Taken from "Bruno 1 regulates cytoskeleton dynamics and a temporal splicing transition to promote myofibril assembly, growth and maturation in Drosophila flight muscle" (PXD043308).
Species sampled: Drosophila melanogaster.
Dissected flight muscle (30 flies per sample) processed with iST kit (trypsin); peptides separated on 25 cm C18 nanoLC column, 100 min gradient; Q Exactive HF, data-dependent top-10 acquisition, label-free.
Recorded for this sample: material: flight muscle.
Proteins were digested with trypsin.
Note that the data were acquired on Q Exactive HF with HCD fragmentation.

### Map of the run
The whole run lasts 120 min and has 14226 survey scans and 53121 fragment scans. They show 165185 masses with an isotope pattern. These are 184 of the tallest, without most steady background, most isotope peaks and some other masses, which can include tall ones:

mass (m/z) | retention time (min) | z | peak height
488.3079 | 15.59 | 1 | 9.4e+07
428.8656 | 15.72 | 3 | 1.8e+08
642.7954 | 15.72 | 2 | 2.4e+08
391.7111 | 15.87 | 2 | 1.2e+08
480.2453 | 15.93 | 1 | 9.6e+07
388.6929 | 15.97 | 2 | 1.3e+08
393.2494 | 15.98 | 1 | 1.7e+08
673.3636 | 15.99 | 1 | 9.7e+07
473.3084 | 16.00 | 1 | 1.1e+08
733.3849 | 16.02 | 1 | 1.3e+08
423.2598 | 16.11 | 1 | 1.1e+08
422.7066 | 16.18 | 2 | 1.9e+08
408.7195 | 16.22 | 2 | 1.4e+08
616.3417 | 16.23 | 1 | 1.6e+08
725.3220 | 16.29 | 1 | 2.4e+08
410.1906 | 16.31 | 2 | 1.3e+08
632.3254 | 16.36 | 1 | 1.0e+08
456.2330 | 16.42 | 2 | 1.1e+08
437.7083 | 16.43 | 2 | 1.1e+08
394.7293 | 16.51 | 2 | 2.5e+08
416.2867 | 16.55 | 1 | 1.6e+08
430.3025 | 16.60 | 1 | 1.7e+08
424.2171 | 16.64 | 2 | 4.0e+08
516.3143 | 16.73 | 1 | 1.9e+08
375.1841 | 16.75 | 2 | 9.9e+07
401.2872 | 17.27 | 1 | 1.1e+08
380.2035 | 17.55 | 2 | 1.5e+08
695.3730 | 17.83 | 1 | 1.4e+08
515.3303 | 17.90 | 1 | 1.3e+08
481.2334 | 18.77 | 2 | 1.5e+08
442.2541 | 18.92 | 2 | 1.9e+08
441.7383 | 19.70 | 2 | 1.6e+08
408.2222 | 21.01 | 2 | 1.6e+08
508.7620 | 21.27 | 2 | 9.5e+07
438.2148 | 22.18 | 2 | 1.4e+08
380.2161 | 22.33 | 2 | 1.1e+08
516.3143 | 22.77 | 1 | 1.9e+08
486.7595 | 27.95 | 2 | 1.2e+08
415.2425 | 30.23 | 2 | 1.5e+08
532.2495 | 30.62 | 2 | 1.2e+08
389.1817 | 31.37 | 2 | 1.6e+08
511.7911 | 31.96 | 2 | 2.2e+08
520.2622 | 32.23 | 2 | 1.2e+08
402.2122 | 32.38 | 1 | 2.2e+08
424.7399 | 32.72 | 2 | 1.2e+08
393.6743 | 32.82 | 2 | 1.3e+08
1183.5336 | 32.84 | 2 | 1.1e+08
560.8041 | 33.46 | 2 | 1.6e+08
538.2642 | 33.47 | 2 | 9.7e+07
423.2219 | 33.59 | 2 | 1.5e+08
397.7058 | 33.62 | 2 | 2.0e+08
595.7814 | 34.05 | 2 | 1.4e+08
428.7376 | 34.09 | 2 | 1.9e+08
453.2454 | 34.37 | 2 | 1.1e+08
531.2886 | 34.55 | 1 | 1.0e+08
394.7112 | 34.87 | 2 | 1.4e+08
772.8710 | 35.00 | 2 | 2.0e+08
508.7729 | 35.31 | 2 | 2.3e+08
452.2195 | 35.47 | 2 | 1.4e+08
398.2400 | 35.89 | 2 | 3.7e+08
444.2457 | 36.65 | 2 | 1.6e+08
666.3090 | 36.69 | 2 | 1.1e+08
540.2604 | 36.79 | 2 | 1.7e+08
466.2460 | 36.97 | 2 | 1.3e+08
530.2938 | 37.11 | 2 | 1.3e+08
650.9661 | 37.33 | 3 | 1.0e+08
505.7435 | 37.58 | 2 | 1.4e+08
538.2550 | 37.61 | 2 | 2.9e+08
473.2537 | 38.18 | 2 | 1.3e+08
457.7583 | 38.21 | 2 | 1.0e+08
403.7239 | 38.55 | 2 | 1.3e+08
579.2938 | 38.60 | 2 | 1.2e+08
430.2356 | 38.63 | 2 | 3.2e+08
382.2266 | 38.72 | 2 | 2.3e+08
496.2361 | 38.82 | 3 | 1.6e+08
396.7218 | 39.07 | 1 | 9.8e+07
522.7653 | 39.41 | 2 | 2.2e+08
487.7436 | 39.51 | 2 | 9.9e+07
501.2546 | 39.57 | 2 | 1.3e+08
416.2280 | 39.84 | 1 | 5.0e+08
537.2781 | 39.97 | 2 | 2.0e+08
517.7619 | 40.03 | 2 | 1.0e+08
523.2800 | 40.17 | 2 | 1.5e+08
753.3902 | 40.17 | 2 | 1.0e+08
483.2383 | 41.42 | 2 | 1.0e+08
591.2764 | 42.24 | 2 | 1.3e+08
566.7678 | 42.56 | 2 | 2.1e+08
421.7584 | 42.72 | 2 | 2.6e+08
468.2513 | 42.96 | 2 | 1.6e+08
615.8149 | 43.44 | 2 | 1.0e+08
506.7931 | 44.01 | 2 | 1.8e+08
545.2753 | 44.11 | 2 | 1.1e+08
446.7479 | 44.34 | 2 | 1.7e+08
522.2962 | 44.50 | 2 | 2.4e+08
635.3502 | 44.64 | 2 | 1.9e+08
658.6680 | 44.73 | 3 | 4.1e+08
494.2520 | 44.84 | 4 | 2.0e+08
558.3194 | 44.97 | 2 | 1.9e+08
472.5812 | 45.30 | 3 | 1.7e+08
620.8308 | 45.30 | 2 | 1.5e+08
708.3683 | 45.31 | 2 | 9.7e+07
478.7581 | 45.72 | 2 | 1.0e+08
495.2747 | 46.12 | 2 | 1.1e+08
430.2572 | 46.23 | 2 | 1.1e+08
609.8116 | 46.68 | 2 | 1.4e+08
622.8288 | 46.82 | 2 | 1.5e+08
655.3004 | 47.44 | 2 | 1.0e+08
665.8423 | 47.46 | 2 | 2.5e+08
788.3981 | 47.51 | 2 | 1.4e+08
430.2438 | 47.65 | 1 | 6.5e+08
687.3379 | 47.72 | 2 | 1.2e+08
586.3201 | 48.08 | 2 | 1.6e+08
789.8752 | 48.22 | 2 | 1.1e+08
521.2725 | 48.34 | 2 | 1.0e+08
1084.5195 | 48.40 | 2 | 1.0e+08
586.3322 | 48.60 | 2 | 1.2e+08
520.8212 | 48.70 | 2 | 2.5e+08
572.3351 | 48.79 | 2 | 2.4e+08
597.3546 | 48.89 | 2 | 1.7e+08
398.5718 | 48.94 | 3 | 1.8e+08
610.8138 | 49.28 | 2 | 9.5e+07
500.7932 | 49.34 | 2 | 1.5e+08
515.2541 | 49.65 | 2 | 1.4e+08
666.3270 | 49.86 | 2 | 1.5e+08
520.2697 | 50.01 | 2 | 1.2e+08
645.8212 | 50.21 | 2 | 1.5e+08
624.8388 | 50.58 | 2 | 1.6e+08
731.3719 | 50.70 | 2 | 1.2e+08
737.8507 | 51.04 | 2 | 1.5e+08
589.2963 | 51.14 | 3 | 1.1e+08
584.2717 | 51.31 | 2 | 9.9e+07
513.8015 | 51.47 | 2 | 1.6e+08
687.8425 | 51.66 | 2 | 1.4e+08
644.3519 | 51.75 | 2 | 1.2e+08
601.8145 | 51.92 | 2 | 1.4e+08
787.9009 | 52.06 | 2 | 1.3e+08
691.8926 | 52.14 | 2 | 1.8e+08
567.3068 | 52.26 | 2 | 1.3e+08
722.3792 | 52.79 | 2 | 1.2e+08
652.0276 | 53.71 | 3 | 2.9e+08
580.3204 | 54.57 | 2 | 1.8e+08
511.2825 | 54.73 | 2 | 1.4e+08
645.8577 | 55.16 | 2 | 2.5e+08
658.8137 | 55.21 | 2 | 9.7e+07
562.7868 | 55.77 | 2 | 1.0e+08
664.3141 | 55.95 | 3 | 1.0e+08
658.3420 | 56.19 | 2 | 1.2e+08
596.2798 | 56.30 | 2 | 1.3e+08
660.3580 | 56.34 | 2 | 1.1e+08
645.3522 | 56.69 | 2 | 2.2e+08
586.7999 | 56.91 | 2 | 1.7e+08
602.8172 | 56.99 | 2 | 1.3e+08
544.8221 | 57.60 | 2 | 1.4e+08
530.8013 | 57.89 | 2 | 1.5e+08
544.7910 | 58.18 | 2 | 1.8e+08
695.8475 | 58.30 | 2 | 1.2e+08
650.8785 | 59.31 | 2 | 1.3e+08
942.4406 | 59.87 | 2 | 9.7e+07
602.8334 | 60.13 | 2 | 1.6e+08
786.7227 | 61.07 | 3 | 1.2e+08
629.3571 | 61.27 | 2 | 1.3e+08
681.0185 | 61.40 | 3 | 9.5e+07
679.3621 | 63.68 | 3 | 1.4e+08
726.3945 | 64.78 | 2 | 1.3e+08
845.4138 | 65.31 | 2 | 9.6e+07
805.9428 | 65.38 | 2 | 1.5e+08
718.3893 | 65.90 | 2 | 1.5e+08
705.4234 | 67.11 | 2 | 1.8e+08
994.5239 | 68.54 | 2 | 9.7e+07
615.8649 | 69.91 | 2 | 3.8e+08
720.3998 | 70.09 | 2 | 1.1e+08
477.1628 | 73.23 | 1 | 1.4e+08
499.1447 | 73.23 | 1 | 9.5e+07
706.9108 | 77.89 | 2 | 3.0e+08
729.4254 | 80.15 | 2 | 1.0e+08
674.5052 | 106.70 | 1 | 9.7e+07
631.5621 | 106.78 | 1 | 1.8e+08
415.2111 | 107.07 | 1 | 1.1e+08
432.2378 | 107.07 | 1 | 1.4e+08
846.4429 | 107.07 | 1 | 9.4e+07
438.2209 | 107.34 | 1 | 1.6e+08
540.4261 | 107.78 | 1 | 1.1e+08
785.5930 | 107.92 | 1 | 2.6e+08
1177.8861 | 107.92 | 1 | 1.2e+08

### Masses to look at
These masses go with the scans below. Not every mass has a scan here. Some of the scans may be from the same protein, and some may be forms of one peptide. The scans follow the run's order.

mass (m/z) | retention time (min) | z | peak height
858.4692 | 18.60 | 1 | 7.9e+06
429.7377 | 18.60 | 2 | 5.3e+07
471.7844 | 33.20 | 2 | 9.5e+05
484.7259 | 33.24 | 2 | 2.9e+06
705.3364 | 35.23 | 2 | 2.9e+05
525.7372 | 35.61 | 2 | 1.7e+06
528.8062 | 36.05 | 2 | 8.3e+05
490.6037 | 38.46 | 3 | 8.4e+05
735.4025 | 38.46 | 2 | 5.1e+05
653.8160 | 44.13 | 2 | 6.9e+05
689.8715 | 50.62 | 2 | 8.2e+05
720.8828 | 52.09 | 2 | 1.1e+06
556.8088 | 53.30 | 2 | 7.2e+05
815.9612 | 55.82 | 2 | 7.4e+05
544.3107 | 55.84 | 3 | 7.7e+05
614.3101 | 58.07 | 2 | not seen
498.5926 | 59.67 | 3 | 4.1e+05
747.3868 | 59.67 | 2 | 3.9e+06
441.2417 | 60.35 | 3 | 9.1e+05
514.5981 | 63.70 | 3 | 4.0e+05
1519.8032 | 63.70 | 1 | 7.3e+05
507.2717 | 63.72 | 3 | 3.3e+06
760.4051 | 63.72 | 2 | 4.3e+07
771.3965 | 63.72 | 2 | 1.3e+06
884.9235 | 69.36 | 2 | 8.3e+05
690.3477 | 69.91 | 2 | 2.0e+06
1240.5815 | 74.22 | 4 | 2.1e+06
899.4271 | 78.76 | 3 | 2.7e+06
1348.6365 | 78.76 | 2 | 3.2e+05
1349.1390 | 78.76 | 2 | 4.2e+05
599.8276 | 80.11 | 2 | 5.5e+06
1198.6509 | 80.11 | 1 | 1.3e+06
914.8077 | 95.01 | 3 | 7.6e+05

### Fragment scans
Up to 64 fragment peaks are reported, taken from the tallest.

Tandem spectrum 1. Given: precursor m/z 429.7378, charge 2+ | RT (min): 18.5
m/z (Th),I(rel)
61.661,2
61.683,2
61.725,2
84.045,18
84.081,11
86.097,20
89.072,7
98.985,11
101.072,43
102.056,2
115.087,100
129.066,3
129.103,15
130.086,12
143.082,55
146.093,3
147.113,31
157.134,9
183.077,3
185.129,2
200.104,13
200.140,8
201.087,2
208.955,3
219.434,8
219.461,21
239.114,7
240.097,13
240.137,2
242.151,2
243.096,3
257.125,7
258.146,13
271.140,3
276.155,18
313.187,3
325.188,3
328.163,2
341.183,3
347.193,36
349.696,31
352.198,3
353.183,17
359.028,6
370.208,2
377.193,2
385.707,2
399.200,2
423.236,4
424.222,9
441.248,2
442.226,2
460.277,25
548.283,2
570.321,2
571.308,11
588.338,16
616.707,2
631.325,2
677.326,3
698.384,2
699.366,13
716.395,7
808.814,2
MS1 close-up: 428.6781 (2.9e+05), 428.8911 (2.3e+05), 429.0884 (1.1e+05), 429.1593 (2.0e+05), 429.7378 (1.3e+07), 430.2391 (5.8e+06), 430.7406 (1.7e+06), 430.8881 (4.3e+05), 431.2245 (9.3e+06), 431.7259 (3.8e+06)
Candidate: AAQQLAEK [99%]
Source protein: Protein disulfide-isomerase (Pdi, P54399)
Interpreted peaks: 147.11 [y1]; 276.16 [y2]; 347.19 [y3]; 460.28 [y4]; 588.34 [y5]; 716.40 [y6]; 143.08 [b2]; 271.14 [b3]; 399.20 [b4]; 129.10 [y1-H2O]; 130.09 [y1-NH3]; 258.15 [y2-H2O]; 570.32 [y5-H2O]; 571.31 [y5-NH3]; 698.38 [y6-H2O]; 699.37 [y6-NH3]; 349.70 [y6-H2O^2]; 385.71 [y7-NH3^2]; 115.09 [a2]; 157.13 [int(LA-CO)]; 183.08 [int(AE-H2O)]; 185.13 [int(LA)]; 200.10 [int(AQ)]; 201.09 [int(AE)]; 242.15 [int(QL)]; 257.13 [int(QQ)]; 313.19 [int(QLA)]; 328.16 [int(AQQ)]; 370.21 [int(QQL)]; 441.25 [int(AQQL)]; 442.23 [int(QLAE)]; 84.05 [immonium E-H2O]; 84.08 [immonium K-NH3]; 86.10 [immonium L/I]; 101.07 [immonium Q]; 102.06 [immonium E]

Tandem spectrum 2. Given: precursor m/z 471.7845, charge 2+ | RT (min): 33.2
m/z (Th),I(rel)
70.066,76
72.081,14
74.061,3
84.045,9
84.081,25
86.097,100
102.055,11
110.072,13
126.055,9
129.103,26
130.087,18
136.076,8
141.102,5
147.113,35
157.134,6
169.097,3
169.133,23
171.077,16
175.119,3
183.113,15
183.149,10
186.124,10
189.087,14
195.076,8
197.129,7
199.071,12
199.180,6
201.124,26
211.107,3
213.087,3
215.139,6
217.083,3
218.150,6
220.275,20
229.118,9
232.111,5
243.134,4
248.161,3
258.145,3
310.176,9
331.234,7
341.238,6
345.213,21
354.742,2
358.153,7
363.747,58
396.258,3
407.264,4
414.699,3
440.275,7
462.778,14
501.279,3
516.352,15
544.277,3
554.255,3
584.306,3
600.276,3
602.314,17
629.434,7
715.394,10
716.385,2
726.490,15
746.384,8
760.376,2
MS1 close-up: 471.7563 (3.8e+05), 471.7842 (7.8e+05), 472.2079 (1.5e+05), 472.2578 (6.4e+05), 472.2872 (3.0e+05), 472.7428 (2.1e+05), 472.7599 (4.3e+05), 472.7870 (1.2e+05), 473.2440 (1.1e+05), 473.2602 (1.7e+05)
Candidate: ESPIK[+57.0215]LAK [90%]
Source protein: Protein disulfide-isomerase (Pdi, P54399)
Interpreted peaks: 147.11 [y1]; 218.15 [y2]; 331.23 [y3]; 516.35 [y4]; 629.43 [y5]; 726.49 [y6]; 363.75 [y6^2]; 407.26 [y7^2]; 217.08 [b2]; 129.10 [y1-H2O]; 130.09 [y1-NH3]; 201.12 [y2-NH3]; 199.07 [b2-H2O]; 102.06 [a1]; 189.09 [a2]; 462.78 [parent-H2O^2]; 396.26 [int(PIK[+57.0215])]; 70.07 [immonium P]; 84.05 [immonium E-H2O]; 84.08 [immonium K-NH3]; 86.10 [immonium L/I]

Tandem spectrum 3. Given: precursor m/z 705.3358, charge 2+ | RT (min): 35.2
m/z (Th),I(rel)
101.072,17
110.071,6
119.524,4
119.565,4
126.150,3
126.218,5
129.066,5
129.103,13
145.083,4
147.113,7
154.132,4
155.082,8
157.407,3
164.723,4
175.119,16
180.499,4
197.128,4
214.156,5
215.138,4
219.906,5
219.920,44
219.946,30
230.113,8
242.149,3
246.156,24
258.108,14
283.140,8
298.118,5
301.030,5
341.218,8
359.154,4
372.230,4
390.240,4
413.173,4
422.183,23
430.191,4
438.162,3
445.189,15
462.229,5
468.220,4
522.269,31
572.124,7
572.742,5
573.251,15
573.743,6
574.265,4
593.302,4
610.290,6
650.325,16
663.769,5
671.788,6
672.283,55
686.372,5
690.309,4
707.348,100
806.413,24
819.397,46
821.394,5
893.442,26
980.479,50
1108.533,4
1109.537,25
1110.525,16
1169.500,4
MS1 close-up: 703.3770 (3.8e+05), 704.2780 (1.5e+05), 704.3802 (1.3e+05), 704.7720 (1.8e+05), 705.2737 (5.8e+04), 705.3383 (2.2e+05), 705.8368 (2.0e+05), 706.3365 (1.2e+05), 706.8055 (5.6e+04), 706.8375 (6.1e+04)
Candidate: ATQESSVGGAPYSR [99%]
Source protein: Nahoda protein (nahoda, Q9GP66)
Interpreted peaks: 175.12 [y1]; 522.27 [y4]; 593.30 [y5]; 650.33 [y6]; 707.35 [y7]; 806.41 [y8]; 893.44 [y9]; 980.48 [y10]; 1109.54 [y11]; 430.19 [b4]; 690.31 [y7-NH3]; 610.29 [y12-H2O^2]; 155.08 [b2-H2O]; 283.14 [b3-H2O]; 129.07 [int(GA)]; 230.11 [int(TQ)]; 258.11 [int(QE)]; 359.15 [int(TQE)]; 101.07 [immonium Q]

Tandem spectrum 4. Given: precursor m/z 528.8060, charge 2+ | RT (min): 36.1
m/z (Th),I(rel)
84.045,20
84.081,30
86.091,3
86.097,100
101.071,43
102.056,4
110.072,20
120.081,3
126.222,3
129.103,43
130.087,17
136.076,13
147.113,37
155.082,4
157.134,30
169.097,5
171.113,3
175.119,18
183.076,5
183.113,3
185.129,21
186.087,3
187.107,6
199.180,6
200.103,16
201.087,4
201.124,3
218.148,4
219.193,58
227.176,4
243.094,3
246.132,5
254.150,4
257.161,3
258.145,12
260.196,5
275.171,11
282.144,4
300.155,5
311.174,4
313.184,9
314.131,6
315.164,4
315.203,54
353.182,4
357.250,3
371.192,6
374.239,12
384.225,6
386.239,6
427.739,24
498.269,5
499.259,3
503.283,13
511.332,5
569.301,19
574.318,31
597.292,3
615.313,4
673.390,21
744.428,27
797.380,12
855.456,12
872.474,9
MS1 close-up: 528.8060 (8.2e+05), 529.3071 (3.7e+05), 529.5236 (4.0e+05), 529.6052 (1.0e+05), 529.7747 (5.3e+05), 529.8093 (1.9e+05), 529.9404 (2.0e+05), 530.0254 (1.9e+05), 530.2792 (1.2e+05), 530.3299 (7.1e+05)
Candidate: LAQAVAEVQK [99%]
Source protein: Protein held out wings (how, O01367)
Interpreted peaks: 147.11 [y1]; 275.17 [y2]; 374.24 [y3]; 503.28 [y4]; 574.32 [y5]; 673.39 [y6]; 744.43 [y7]; 872.47 [y8]; 185.13 [b2]; 313.18 [b3]; 384.23 [b4]; 129.10 [y1-H2O]; 130.09 [y1-NH3]; 257.16 [y2-H2O]; 258.15 [y2-NH3]; 855.46 [y8-NH3]; 427.74 [y8-H2O^2]; 157.13 [a2]; 171.11 [int(AV)]; 183.08 [int(AE-H2O)]; 200.10 [int(AQ)]; 201.09 [int(AE)]; 282.14 [int(VAE-H2O)]; 300.16 [int(VAE)]; 371.19 [int(AVAE)]; 84.05 [immonium E-H2O]; 84.08 [immonium K-NH3]; 86.10 [immonium L/I]; 101.07 [immonium Q]; 102.06 [immonium E]

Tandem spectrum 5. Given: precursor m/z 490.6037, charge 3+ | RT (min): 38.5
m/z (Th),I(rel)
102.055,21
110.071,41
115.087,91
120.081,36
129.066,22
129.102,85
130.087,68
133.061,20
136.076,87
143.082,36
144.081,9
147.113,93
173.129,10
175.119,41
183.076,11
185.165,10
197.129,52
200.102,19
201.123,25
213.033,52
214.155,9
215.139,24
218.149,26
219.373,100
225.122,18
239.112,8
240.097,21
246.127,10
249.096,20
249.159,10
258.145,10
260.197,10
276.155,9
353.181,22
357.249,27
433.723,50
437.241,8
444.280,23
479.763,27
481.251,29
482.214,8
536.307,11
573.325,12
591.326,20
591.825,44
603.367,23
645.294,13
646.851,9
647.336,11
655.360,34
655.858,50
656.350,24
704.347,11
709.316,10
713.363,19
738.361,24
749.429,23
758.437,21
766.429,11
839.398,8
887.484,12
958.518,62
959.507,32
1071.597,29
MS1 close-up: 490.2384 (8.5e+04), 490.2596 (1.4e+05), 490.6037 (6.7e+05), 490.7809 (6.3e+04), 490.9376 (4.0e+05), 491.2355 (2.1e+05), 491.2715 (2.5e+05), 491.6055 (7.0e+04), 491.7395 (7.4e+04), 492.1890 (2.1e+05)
Relative to scan 1, this peptide measures about 611.33 Da heavier. The peaks in common include scan 1's b2 and y1. Shifted by that mass: that scan's y2 to 887.48 (y7 here), y3 to 958.52 (y8 here), y4 to 1071.60 (y9 here).
Candidate: AAQQLAEK[+57.0215]ESPIK [90%]
Source protein: Protein disulfide-isomerase (Pdi, P54399)
Interpreted peaks: 147.11 [y1]; 260.20 [y2]; 357.25 [y3]; 444.28 [y4]; 573.33 [y5]; 758.44 [y6]; 887.48 [y7]; 958.52 [y8]; 479.76 [y8^2]; 1071.60 [y9]; 536.31 [y9^2]; 143.08 [b2]; 129.10 [y1-H2O]; 130.09 [y1-NH3]; 591.33 [y10-H2O^2]; 591.83 [y10-NH3^2]; 655.36 [y11-H2O^2]; 655.86 [y11-NH3^2]; 115.09 [a2]; 102.06 [immonium E]

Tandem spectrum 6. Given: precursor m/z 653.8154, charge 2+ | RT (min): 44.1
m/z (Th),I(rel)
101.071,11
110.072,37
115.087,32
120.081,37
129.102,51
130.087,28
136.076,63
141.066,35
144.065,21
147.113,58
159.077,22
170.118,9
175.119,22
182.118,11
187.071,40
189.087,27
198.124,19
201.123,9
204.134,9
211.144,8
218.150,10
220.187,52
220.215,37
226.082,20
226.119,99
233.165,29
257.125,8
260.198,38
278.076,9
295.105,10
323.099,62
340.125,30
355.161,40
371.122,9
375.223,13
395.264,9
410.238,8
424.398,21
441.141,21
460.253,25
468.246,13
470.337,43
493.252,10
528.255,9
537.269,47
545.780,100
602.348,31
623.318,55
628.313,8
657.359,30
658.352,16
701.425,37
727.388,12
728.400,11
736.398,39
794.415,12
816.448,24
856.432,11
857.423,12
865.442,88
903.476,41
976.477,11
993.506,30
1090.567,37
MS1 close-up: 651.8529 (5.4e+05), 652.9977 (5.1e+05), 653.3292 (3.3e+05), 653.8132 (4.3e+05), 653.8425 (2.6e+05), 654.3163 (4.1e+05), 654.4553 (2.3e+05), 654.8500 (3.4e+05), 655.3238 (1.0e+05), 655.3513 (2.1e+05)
Candidate: DTPQEIYNQAK [99%]
Source protein: Lipid storage droplets surface-binding protein 2 (Lsd-2, Q9VXY7)
Interpreted peaks: 147.11 [y1]; 218.15 [y2]; 460.25 [y4]; 623.32 [y5]; 736.40 [y6]; 865.44 [y7]; 993.51 [y8]; 1090.57 [y9]; 545.78 [y9^2]; 129.10 [y1-H2O]; 130.09 [y1-NH3]; 201.12 [y2-NH3]; 976.48 [y8-NH3]; 537.27 [y9-NH3^2]; 189.09 [a2]; 355.16 [int(PQE)]; 468.25 [int(PQEI)]; 101.07 [immonium Q]; 136.08 [immonium Y]

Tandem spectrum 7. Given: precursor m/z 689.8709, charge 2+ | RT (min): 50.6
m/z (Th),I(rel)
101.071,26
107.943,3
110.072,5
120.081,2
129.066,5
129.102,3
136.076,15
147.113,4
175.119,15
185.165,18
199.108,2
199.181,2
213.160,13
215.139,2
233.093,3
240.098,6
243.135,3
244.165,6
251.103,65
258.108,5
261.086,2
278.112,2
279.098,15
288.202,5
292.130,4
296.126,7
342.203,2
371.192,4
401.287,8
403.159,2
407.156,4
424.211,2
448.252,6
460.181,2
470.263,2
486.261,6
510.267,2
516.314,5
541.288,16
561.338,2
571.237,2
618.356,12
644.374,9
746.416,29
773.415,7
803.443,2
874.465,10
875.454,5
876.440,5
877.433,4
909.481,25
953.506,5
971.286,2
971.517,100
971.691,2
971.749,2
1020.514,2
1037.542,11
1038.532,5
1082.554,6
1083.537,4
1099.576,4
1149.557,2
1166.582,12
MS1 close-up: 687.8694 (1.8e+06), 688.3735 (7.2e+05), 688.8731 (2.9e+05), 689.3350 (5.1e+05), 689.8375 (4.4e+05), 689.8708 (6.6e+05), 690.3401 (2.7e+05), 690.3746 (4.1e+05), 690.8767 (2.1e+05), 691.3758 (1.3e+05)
Candidate: unassigned

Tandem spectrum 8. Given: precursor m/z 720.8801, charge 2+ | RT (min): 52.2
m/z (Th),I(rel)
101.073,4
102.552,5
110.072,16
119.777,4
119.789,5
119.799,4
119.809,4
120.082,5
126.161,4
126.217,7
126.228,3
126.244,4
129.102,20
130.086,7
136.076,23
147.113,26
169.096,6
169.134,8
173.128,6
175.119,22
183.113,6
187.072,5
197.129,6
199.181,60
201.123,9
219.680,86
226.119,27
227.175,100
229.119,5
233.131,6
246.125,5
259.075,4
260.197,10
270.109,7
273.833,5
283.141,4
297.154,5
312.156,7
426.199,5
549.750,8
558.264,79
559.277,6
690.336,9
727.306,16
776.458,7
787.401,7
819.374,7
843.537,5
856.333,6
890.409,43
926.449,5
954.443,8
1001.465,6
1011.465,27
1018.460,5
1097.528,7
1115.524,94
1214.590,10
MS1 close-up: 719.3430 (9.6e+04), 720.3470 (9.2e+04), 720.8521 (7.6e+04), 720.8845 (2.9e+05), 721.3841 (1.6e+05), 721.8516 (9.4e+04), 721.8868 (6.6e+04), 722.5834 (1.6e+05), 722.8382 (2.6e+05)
Candidate: LLVPQAEGEDELK [99%]
Source protein: Protein held out wings (how, O01367)
Interpreted peaks: 147.11 [y1]; 260.20 [y2]; 690.34 [y6]; 819.37 [y7]; 890.41 [y8]; 1018.46 [y9]; 1115.52 [y10]; 558.26 [y10^2]; 1214.59 [y11]; 227.18 [b2]; 129.10 [y1-H2O]; 130.09 [y1-NH3]; 549.75 [y10-NH3^2]; 199.18 [a2]; 169.13 [int(VP-CO)]; 187.07 [int(EG)]; 197.13 [int(VP)]; 226.12 [int(PQ)]; 297.15 [int(PQA)]; 426.20 [int(PQAE)]

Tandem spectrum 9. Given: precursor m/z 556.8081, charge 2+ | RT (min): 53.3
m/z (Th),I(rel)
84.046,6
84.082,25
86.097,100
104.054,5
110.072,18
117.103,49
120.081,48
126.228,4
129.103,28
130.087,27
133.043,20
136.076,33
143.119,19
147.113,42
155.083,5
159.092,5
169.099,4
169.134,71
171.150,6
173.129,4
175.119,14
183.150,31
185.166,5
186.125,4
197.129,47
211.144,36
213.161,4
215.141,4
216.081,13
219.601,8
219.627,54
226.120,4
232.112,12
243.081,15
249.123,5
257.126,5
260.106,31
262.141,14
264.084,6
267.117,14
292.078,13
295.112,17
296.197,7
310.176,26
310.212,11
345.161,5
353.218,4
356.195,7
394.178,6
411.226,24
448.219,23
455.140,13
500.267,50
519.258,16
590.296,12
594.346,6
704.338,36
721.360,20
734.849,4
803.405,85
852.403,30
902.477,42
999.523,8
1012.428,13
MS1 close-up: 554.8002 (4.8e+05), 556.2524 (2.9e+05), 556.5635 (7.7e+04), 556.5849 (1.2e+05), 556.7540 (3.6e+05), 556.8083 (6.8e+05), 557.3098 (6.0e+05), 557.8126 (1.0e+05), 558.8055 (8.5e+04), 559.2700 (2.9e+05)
Candidate: LPVVNAAWDK [99%]
Source protein: Lipid storage droplets surface-binding protein 2 (Lsd-2, Q9VXY7)
Interpreted peaks: 147.11 [y1]; 262.14 [y2]; 448.22 [y3]; 519.26 [y4]; 590.30 [y5]; 704.34 [y6]; 803.41 [y7]; 902.48 [y8]; 999.52 [y9]; 500.27 [y9^2]; 211.14 [b2]; 310.21 [b3]; 129.10 [y1-H2O]; 130.09 [y1-NH3]; 183.15 [a2]; 169.13 [int(PV-CO)]; 197.13 [int(PV)]; 257.13 [int(NAA)]; 296.20 [int(PVV)]; 356.20 [int(VNAA)]; 84.08 [immonium K-NH3]; 86.10 [immonium L/I]; 159.09 [immonium W]

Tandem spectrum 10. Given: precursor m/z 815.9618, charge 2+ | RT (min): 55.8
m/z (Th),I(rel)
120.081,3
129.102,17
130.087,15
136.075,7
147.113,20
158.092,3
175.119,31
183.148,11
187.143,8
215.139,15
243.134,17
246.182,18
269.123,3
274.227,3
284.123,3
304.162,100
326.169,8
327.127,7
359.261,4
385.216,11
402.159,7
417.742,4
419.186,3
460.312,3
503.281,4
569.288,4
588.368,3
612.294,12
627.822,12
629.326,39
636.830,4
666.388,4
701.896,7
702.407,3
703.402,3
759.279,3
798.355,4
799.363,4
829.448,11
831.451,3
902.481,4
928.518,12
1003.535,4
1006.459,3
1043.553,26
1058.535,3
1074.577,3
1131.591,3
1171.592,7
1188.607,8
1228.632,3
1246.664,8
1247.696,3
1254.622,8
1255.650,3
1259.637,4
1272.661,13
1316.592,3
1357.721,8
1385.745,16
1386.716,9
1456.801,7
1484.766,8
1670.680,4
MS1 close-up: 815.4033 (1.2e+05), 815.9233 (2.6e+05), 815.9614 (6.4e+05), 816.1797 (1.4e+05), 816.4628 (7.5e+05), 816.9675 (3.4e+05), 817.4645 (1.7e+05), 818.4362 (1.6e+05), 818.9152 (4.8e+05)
Candidate: LDRPIAYVDQTLVK [99%]
Source protein: Lipid storage droplets surface-binding protein 2 (Lsd-2, Q9VXY7)
Interpreted peaks: 147.11 [y1]; 246.18 [y2]; 359.26 [y3]; 460.31 [y4]; 588.37 [y5]; 703.40 [y6]; 701.90 [y12^2]; 385.22 [b3]; 666.39 [b6]; 829.45 [b7]; 928.52 [b8]; 1043.55 [b9]; 1171.59 [b10]; 1272.66 [b11]; 636.83 [b11^2]; 1385.75 [b12]; 129.10 [y1-H2O]; 130.09 [y1-NH3]; 1254.62 [b11-H2O]; 1255.65 [b11-NH3]; 627.82 [b11-H2O^2]; 136.08 [immonium Y]

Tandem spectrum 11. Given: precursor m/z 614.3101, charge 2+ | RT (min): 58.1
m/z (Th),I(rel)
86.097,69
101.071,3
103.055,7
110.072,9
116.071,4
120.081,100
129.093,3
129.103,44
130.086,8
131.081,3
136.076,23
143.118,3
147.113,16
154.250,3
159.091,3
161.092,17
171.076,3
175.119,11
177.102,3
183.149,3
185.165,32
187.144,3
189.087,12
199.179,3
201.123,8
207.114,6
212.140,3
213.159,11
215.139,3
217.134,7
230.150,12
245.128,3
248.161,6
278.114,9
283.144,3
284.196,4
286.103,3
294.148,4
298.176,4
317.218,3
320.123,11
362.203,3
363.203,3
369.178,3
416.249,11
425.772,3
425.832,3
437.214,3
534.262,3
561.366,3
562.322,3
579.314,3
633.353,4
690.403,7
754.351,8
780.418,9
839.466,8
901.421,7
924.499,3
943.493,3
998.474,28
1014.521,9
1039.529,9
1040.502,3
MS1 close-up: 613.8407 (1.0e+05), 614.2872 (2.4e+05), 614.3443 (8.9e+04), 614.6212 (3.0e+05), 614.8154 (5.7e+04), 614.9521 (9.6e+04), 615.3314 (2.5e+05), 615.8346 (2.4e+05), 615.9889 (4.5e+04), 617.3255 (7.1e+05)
Candidate: TSDSFESLLTK [99%]
Source protein: Cysteine protease (Atg4a, Q9VPW2)
Interpreted peaks: 147.11 [y1]; 248.16 [y2]; 561.37 [y5]; 690.40 [y6]; 924.50 [y8]; 1039.53 [y9]; 189.09 [b2]; 129.10 [y1-H2O]; 130.09 [y1-NH3]; 230.15 [y2-H2O]; 171.08 [b2-H2O]; 286.10 [b3-H2O]; 161.09 [a2]; 187.14 [int(LT-CO)]; 201.12 [int(SL)]; 215.14 [int(LT)]; 86.10 [immonium L/I]; 120.08 [immonium F]

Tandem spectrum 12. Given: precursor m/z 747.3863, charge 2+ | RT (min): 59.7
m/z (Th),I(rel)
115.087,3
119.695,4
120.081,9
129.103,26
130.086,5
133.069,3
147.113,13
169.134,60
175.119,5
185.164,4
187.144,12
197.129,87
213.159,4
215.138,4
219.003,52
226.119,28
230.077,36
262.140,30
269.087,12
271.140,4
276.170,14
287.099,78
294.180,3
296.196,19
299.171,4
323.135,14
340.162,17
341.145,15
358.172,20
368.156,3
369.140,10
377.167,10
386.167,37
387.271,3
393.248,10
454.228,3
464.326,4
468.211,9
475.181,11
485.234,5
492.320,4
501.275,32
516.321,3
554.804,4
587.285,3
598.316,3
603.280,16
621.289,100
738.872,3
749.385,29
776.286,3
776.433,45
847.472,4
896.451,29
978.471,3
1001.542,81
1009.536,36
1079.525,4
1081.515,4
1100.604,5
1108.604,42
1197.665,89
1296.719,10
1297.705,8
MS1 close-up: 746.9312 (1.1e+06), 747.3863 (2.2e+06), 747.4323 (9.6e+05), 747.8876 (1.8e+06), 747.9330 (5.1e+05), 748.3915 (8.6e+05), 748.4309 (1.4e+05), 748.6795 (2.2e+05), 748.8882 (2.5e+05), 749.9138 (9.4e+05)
Candidate: DNGVVLFKPFDDK [99%]
Source protein: Protein disulfide-isomerase (Pdi, P54399)
Interpreted peaks: 147.11 [y1]; 262.14 [y2]; 377.17 [y3]; 621.29 [y5]; 749.39 [y6]; 896.45 [y7]; 1009.54 [y8]; 1108.60 [y9]; 554.80 [y9^2]; 230.08 [b2]; 287.10 [b3]; 386.17 [b4]; 485.23 [b5]; 598.32 [b6]; 129.10 [y1-H2O]; 130.09 [y1-NH3]; 603.28 [y5-H2O]; 269.09 [b3-H2O]; 368.16 [b4-H2O]; 369.14 [b4-NH3]; 468.21 [b5-NH3]; 358.17 [a4]; 738.87 [parent-NH3^2]; 185.16 [int(VL-CO)]; 213.16 [int(VL)]; 271.14 [int(NGV)]; 276.17 [int(FK)]; 475.18 [int(PFDD)]; 120.08 [immonium F]
Another precursor seems to contribute: VPVPVPQPYEVIR/2 at m/z 746.93, with 175.12 [y1]; 197.13 [b2]; 296.20 [b3]; 387.27 [y3]; 393.25 [b4]; 492.32 [b5]; 776.43 [y6]; 1001.54 [y8]; 1100.60 [y9]; 1197.67 [y10]

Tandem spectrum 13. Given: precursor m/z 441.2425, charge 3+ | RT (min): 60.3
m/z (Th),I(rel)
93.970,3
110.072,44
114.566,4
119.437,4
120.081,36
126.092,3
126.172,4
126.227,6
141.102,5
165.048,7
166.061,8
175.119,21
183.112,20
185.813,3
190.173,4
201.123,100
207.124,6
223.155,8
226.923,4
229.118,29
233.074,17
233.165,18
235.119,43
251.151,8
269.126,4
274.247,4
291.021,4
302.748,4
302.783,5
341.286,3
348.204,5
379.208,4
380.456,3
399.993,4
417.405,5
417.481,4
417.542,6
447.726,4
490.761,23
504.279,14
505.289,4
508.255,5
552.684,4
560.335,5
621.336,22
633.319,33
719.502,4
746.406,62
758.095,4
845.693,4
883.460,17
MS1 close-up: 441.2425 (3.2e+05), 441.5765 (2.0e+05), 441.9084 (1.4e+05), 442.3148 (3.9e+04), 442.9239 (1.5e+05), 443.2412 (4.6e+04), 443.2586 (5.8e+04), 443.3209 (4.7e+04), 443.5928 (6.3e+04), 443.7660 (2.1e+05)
Candidate: DLLPHLESLER [99%]
Source protein: Lipid storage droplets surface-binding protein 2 (Lsd-2, Q9VXY7)
Interpreted peaks: 175.12 [y1]; 504.28 [y4]; 633.32 [y5]; 746.41 [y6]; 883.46 [y7]; 490.76 [y8^2]; 229.12 [b2]; 201.12 [a2]; 207.12 [int(PH-CO)]; 223.16 [int(HL-CO)]; 235.12 [int(PH)]; 251.15 [int(HL)]; 348.20 [int(LPH)]; 110.07 [immonium H]

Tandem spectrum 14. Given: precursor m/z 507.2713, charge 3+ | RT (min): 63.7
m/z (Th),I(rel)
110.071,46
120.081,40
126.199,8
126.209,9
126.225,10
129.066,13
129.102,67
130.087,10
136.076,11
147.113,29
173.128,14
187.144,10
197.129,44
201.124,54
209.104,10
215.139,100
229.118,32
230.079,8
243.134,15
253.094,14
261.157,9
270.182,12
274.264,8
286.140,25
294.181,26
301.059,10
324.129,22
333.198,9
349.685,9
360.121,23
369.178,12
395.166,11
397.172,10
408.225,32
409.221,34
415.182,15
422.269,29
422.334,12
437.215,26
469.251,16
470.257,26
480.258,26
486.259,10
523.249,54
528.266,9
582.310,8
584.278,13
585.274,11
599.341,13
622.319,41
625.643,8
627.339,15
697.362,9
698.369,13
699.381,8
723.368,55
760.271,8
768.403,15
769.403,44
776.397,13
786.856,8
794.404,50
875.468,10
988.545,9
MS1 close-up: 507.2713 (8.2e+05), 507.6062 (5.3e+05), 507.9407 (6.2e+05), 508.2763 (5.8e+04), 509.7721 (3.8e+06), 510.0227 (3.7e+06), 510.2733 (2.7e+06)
Candidate: VEEGVLVATVDNFK [98%]
Source protein: Protein disulfide-isomerase (Pdi, P54399)
Interpreted peaks: 147.11 [y1]; 294.18 [y2]; 408.23 [y3]; 523.25 [y4]; 622.32 [y5]; 723.37 [y6]; 794.40 [y7]; 229.12 [b2]; 415.18 [b4]; 627.34 [b6]; 129.10 [y1-H2O]; 130.09 [y1-NH3]; 776.40 [y7-H2O]; 875.47 [y8-H2O]; 988.55 [y9-H2O]; 397.17 [b4-H2O]; 201.12 [a2]; 599.34 [a6]; 270.18 [int(GVL)]; 286.14 [int(EGV)]; 120.08 [immonium F]

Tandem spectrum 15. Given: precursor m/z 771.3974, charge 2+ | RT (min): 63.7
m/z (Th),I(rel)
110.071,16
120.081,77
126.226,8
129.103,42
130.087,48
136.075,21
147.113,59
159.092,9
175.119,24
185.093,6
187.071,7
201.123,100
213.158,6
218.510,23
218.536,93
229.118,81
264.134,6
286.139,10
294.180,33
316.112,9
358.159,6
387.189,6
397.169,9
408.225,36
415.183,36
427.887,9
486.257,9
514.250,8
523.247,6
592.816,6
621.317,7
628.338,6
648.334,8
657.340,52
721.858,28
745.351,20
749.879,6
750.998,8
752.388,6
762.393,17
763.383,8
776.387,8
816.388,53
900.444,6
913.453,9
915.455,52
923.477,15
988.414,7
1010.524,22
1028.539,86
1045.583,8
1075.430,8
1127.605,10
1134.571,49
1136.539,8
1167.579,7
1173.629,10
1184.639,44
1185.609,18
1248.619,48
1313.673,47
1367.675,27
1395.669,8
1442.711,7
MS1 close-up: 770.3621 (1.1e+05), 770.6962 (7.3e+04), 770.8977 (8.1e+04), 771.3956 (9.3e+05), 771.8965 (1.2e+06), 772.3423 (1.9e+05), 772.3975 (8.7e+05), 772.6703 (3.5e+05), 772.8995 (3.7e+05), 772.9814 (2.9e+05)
Against scan 14, this peptide measures about 21.99 Da heavier. Shared peaks include scan 14's b2, b4, y1, y2 and y3. Moved by the same mass: that scan's y6 to 745.35, y7 to 816.39.
Candidate: VEEGVLVATVDNFK, carrying a sodium ion in place of a proton (+21.982 Da) at an undetermined site [90%]
Source protein: Protein disulfide-isomerase (Pdi, P54399)
Interpreted peaks: 147.11 [y1]; 294.18 [y2]; 408.23 [y3]; 745.35 [y6]; 816.39 [y7]; 915.46 [y8]; 1028.54 [y9]; 1127.61 [y10]; 1184.64 [y11]; 592.82 [y11^2]; 1313.67 [y12]; 657.34 [y12^2]; 1442.71 [y13]; 721.86 [y13^2]; 229.12 [b2]; 358.16 [b3]; 415.18 [b4]; 514.25 [b5]; 1134.57 [b11]; 1248.62 [b12]; 1395.67 [b13]; 129.10 [y1-H2O]; 130.09 [y1-NH3]; 1010.52 [y9-H2O]; 648.33 [y12-H2O^2]; 397.17 [b4-H2O]; 201.12 [a2]; 387.19 [a4]; 486.26 [a5]; 1367.68 [a13]; 762.39 [parent-H2O^2]; 187.07 [int(EG)]; 213.16 [int(VL)]; 286.14 [int(EGV)]; 316.11 [int(EEG)]; 120.08 [immonium F]

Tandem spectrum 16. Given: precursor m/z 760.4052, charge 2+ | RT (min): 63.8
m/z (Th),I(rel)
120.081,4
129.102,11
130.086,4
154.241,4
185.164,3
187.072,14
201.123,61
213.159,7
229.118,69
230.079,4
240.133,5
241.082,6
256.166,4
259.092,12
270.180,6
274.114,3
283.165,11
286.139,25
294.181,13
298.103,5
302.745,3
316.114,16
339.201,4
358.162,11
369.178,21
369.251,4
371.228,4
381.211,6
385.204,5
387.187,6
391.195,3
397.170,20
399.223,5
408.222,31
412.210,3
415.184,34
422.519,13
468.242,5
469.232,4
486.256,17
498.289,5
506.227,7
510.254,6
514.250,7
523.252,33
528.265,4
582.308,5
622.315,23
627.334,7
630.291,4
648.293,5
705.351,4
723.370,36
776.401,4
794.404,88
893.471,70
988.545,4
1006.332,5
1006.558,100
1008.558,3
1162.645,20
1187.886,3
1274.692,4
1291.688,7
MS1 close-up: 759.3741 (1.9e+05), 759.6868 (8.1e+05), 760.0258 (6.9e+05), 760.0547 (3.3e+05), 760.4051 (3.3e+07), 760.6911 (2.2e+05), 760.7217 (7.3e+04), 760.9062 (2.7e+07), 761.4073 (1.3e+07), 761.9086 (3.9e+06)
The same neutral mass as scan 14, at another charge and at about the same time. Recurring here: scan 14's b4, b6, y2, y3, y4, y5, y6 and y7.
Candidate: VEEGVLVATVDNFK [99%]
Source protein: Protein disulfide-isomerase (Pdi, P54399)
Interpreted peaks: 294.18 [y2]; 408.22 [y3]; 523.25 [y4]; 622.32 [y5]; 723.37 [y6]; 794.40 [y7]; 893.47 [y8]; 1006.56 [y9]; 1162.65 [y11]; 1291.69 [y12]; 229.12 [b2]; 358.16 [b3]; 415.18 [b4]; 514.25 [b5]; 627.33 [b6]; 129.10 [y1-H2O]; 130.09 [y1-NH3]; 391.20 [y3-NH3]; 506.23 [y4-NH3]; 705.35 [y6-H2O]; 776.40 [y7-H2O]; 988.55 [y9-H2O]; 397.17 [b4-H2O]; 201.12 [a2]; 387.19 [a4]; 486.26 [a5]; 185.16 [int(VL-CO)]; 187.07 [int(EG)]; 213.16 [int(VL)]; 230.08 [int(DN)]; 241.08 [int(EE-H2O)]; 259.09 [int(EE)]; 270.18 [int(GVL)]; 286.14 [int(EGV)]; 298.10 [int(EEG-H2O)]; 316.11 [int(EEG)]; 369.25 [int(GVLV)]; 371.23 [int(VATV)]; 399.22 [int(EGVL)]; 120.08 [immonium F]

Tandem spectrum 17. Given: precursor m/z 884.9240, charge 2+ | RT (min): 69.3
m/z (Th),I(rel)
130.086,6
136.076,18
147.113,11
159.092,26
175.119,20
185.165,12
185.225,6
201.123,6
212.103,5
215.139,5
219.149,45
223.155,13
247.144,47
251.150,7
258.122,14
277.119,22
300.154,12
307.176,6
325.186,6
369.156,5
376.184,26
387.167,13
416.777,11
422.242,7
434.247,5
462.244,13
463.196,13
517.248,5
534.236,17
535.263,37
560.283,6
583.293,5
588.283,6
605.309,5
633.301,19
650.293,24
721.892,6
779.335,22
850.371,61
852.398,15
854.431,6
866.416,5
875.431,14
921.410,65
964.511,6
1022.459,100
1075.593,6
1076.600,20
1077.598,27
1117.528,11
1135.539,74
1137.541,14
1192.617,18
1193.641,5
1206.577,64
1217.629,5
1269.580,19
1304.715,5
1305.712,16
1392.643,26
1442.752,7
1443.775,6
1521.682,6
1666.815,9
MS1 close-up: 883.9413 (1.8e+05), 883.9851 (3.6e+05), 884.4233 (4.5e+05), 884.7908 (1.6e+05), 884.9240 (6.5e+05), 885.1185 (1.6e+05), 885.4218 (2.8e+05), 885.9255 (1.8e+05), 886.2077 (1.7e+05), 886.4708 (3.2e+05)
Candidate: VFEWALTAAEDC[+57.0215]VTR picked at isotope +1 [99%]
Source protein: Lipid storage droplets surface-binding protein 2 (Lsd-2, Q9VXY7)
Interpreted peaks: 175.12 [y1]; 535.26 [y4]; 650.29 [y5]; 779.34 [y6]; 850.37 [y7]; 921.41 [y8]; 1022.46 [y9]; 1135.54 [y10]; 1206.58 [y11]; 1392.64 [y12]; 1521.68 [y13]; 247.14 [b2]; 376.18 [b3]; 633.30 [b5]; 517.25 [y4-H2O]; 1117.53 [y10-H2O]; 219.15 [a2]; 605.31 [a5]; 201.12 [int(VT)]; 215.14 [int(LT)]; 258.12 [int(WA)]; 277.12 [int(FE)]; 369.16 [int(EWA-H2O)]; 387.17 [int(EWA)]; 463.20 [int(FEW)]; 534.24 [int(FEWA)]; 159.09 [immonium W]

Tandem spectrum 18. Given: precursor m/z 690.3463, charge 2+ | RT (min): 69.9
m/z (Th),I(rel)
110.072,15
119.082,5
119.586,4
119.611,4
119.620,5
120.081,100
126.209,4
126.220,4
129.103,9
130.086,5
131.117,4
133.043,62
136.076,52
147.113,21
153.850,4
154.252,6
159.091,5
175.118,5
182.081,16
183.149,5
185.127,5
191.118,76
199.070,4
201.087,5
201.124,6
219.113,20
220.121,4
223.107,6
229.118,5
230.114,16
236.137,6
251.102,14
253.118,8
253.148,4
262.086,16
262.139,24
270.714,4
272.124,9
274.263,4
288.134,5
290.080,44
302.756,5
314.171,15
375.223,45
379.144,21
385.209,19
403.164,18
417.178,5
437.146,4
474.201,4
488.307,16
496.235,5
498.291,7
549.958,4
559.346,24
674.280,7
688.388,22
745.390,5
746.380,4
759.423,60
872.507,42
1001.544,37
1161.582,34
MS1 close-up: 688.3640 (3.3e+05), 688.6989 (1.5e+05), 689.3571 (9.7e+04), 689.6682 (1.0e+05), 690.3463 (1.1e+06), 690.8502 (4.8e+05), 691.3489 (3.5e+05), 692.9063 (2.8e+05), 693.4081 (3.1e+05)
Candidate: AFC[+57.0215]ELAEAILDK [99%]
Source protein: LD39986p (Rab10, O15971)
Interpreted peaks: 147.11 [y1]; 262.14 [y2]; 375.22 [y3]; 488.31 [y4]; 559.35 [y5]; 688.39 [y6]; 759.42 [y7]; 872.51 [y8]; 1001.54 [y9]; 1161.58 [y10]; 219.11 [b2]; 379.14 [b3]; 129.10 [y1-H2O]; 130.09 [y1-NH3]; 191.12 [a2]; 185.13 [int(LA)]; 201.09 [int(AE)]; 201.12 [int(LD-CO)]; 229.12 [int(LD)]; 262.09 [int(C[+57.0215]E-CO)]; 272.12 [int(AEA)]; 290.08 [int(C[+57.0215]E)]; 314.17 [int(ELA)]; 385.21 [int(LAEA)]; 403.16 [int(C[+57.0215]EL)]; 437.15 [int(FC[+57.0215]E)]; 474.20 [int(C[+57.0215]ELA)]; 120.08 [immonium F]; 133.04 [immonium C(cam)]

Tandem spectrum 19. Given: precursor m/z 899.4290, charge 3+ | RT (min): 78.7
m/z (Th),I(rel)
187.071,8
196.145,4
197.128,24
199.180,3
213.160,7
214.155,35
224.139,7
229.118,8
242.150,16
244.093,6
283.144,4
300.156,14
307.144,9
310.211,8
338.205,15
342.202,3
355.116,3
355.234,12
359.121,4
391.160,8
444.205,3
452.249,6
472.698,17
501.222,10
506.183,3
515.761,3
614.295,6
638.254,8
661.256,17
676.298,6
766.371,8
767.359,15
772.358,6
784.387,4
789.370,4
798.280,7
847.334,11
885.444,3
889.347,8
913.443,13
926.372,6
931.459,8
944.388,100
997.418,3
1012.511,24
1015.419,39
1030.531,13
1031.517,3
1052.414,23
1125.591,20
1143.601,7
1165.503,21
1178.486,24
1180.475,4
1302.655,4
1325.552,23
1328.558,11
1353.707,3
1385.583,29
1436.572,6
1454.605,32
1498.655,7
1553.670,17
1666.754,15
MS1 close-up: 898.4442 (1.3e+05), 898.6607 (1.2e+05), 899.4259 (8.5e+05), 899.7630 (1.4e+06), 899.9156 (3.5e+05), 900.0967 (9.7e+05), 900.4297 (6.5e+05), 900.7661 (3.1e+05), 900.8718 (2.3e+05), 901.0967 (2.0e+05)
Candidate: QLIADNEFVLVEFYAPWC[+57.0215]GHC[+57.0215]K [99%]
Source protein: Protein disulfide-isomerase (Pdi, P54399)
Interpreted peaks: 307.14 [y2]; 444.21 [y3]; 501.22 [y4]; 661.26 [y5]; 847.33 [y6]; 944.39 [y7]; 472.70 [y7^2]; 1015.42 [y8]; 1178.49 [y9]; 1325.55 [y10]; 1454.61 [y11]; 1553.67 [y12]; 1666.75 [y13]; 242.15 [b2]; 355.23 [b3]; 784.39 [b7]; 931.46 [b8]; 1030.53 [b9]; 1143.60 [b10]; 1436.57 [y11-H2O]; 224.14 [b2-H2O]; 338.21 [b3-NH3]; 766.37 [b7-H2O]; 767.36 [b7-NH3]; 913.44 [b8-H2O]; 1012.51 [b9-H2O]; 1125.59 [b10-H2O]; 1353.71 [b12-H2O]; 214.16 [a2]; 187.07 [int(AD)]; 213.16 [int(VL)]; 229.12 [int(VE)]; 244.09 [int(NE)]; 300.16 [int(IAD)]; 342.20 [int(LVE)]; 359.12 [int(DNE)]; 391.16 [int(NEF)]; 638.25 [int(PWC[+57.0215]GH)]; 798.28 [int(PWC[+57.0215]GHC[+57.0215])]

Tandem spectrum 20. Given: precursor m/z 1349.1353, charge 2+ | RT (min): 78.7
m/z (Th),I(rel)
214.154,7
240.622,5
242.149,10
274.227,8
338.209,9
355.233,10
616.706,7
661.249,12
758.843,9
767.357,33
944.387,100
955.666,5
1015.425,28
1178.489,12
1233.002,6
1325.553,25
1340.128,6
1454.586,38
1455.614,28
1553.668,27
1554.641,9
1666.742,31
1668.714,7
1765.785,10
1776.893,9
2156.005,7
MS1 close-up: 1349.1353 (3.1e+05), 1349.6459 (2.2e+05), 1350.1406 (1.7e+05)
Candidate: QLIADNEFVLVEFYAPWC[+57.0215]GHC[+57.0215]K picked at isotope +1 [90%]; or QLIADN[+0.9840]EFVLVEFYAPWC[+57.0215]GHC[+57.0215]K [10%]
Source protein: Protein disulfide-isomerase (Pdi, P54399)
Interpreted peaks under the best match: 661.25 [y5]; 944.39 [y7]; 1015.43 [y8]; 1178.49 [y9]; 1325.55 [y10]; 1454.59 [y11]; 1553.67 [y12]; 1666.74 [y13]; 1765.79 [y14]; 2156.01 [y17]; 242.15 [b2]; 355.23 [b3]; 338.21 [b3-NH3]; 767.36 [b7-NH3]; 214.15 [a2]; 1340.13 [parent-NH3^2]

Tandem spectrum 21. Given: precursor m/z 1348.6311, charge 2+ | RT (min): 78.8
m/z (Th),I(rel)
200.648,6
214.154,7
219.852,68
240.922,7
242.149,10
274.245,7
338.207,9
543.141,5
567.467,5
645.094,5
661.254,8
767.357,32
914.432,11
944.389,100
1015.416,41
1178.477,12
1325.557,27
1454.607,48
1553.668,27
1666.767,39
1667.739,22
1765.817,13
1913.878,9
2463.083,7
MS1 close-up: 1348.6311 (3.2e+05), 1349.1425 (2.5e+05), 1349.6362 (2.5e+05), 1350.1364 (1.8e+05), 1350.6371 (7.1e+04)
The same neutral mass as scan 19, in a different charge state and at about the same time. Shared peaks include scan 19's y5, y7, y8, y9, y10, y11, y12 and y13.
Candidate: QLIADNEFVLVEFYAPWC[+57.0215]GHC[+57.0215]K [90%]
Source protein: Protein disulfide-isomerase (Pdi, P54399)
Interpreted peaks: 661.25 [y5]; 944.39 [y7]; 1015.42 [y8]; 1178.48 [y9]; 1325.56 [y10]; 1454.61 [y11]; 1553.67 [y12]; 1666.77 [y13]; 1765.82 [y14]; 242.15 [b2]; 338.21 [b3-NH3]; 767.36 [b7-NH3]; 914.43 [b8-NH3]; 214.15 [a2]

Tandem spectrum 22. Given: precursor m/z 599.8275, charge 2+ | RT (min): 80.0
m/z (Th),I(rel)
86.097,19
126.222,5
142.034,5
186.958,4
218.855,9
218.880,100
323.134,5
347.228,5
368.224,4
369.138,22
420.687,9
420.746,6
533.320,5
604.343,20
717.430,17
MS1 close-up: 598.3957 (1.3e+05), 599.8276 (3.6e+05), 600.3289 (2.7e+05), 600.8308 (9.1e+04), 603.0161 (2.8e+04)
Candidate: [-17.0265]-QAADIIAWVTK [90%]
Source protein: Protein disulfide-isomerase (Pdi, P54399)
Interpreted peaks: 347.23 [y3]; 604.34 [y5]; 717.43 [y6]; 369.14 [b4]; 86.10 [immonium L/I]

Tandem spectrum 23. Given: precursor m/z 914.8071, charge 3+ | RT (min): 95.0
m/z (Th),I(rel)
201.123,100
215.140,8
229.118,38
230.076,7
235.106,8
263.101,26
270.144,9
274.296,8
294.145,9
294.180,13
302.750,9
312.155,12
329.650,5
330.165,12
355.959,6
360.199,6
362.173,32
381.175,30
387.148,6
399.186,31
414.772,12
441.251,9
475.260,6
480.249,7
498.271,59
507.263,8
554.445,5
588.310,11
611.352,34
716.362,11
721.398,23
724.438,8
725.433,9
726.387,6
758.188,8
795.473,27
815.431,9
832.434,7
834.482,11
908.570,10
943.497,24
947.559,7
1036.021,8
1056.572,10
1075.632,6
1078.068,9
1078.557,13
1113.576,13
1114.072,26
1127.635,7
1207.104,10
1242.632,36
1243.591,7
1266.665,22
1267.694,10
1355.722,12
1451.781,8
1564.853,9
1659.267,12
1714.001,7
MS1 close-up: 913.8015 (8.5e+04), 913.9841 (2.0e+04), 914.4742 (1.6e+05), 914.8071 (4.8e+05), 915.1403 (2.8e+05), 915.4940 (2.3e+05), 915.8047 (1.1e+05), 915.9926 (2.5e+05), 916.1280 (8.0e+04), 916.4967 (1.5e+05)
Candidate: DLTSVADAEQFLK[+58.0055]DNEIAIIGFFK [35%]; or another sequence or form [65%]
Source protein: Protein disulfide-isomerase (Pdi, P54399), if the peptide is right
Interpreted peaks: 294.18 [y2]; 441.25 [y3]; 498.27 [y4]; 611.35 [y5]; 724.44 [y6]; 795.47 [y7]; 908.57 [y8]; 1266.67 [y11]; 1078.56 [y18^2]; 1114.07 [y19^2]; 1207.10 [y21^2]; 229.12 [b2]; 330.17 [b3]; 312.16 [b3-H2O]; 399.19 [b4-H2O]; 201.12 [a2]; 215.14 [int(LT)]; 230.08 [int(DN)]; 387.15 [int(ADAE)]

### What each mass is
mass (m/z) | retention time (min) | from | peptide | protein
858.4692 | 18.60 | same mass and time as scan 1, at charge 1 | AAQQLAEK | Pdi
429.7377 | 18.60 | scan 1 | AAQQLAEK | Pdi
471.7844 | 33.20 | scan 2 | ESPIK[+57.0215]LAK | Pdi
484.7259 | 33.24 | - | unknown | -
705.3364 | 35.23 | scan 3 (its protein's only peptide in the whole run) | ATQESSVGGAPYSR | nahoda (rests on one peptide)
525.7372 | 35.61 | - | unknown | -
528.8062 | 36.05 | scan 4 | LAQAVAEVQK | how
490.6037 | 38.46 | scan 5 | AAQQLAEK[+57.0215]ESPIK | Pdi
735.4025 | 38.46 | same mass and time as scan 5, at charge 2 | AAQQLAEK[+57.0215]ESPIK | Pdi
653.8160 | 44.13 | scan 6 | DTPQEIYNQAK | Lsd-2
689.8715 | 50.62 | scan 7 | unknown | -
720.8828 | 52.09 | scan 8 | LLVPQAEGEDELK | how
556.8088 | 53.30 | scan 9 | LPVVNAAWDK | Lsd-2
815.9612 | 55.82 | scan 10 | LDRPIAYVDQTLVK | Lsd-2
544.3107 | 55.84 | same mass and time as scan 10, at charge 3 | LDRPIAYVDQTLVK | Lsd-2
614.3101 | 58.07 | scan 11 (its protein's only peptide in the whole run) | TSDSFESLLTK | Atg4a (rests on one peptide)
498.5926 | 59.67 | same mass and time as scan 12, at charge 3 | DNGVVLFKPFDDK | Pdi
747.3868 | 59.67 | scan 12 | DNGVVLFKPFDDK | Pdi
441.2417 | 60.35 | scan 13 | DLLPHLESLER | Lsd-2
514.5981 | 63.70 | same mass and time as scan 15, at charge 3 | VEEGVLVATVDNFK, carrying a sodium ion in place of a proton (+21.982 Da) at an undetermined site | Pdi
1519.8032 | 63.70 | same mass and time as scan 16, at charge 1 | VEEGVLVATVDNFK | Pdi
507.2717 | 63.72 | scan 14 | VEEGVLVATVDNFK | Pdi
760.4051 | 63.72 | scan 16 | VEEGVLVATVDNFK | Pdi
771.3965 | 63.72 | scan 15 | VEEGVLVATVDNFK + a sodium ion in place of a proton (+21.982 Da) (site open) | Pdi
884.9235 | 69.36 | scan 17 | VFEWALTAAEDC[+57.0215]VTR picked at isotope +1 | Lsd-2
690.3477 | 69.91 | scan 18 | AFC[+57.0215]ELAEAILDK | Rab10
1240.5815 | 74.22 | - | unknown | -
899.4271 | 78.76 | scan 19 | QLIADNEFVLVEFYAPWC[+57.0215]GHC[+57.0215]K | Pdi
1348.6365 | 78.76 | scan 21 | QLIADNEFVLVEFYAPWC[+57.0215]GHC[+57.0215]K | Pdi
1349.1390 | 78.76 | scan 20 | QLIADNEFVLVEFYAPWC[+57.0215]GHC[+57.0215]K picked at isotope +1 | Pdi
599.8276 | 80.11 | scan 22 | [-17.0265]-QAADIIAWVTK | Pdi
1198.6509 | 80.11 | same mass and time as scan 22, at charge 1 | [-17.0265]-QAADIIAWVTK | Pdi
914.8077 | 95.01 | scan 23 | DLTSVADAEQFLK[+58.0055]DNEIAIIGFFK (only a guess) | Pdi, if the peptide is right

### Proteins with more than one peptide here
- Scans 1, 2, 5, 12, 14, 15, 16, 19, 20, 21 and 22: 7 peptides of Protein disulfide-isomerase (Pdi, P54399). These scans cover residues 25-60, 69-84, 121-131 and 200-212 of its 496 residues. Scan 23 may belong here too.
- Scans 4 and 8: 2 peptides of Protein held out wings (how, O01367). These scans cover residues 223-245 of its 405 residues.
- Scans 6, 9, 10, 13 and 17: 5 peptides of Lipid storage droplets surface-binding protein 2 (Lsd-2, Q9VXY7). These scans cover residues 32-42, 46-55, 69-83, 95-108 and 122-132 of its 352 residues.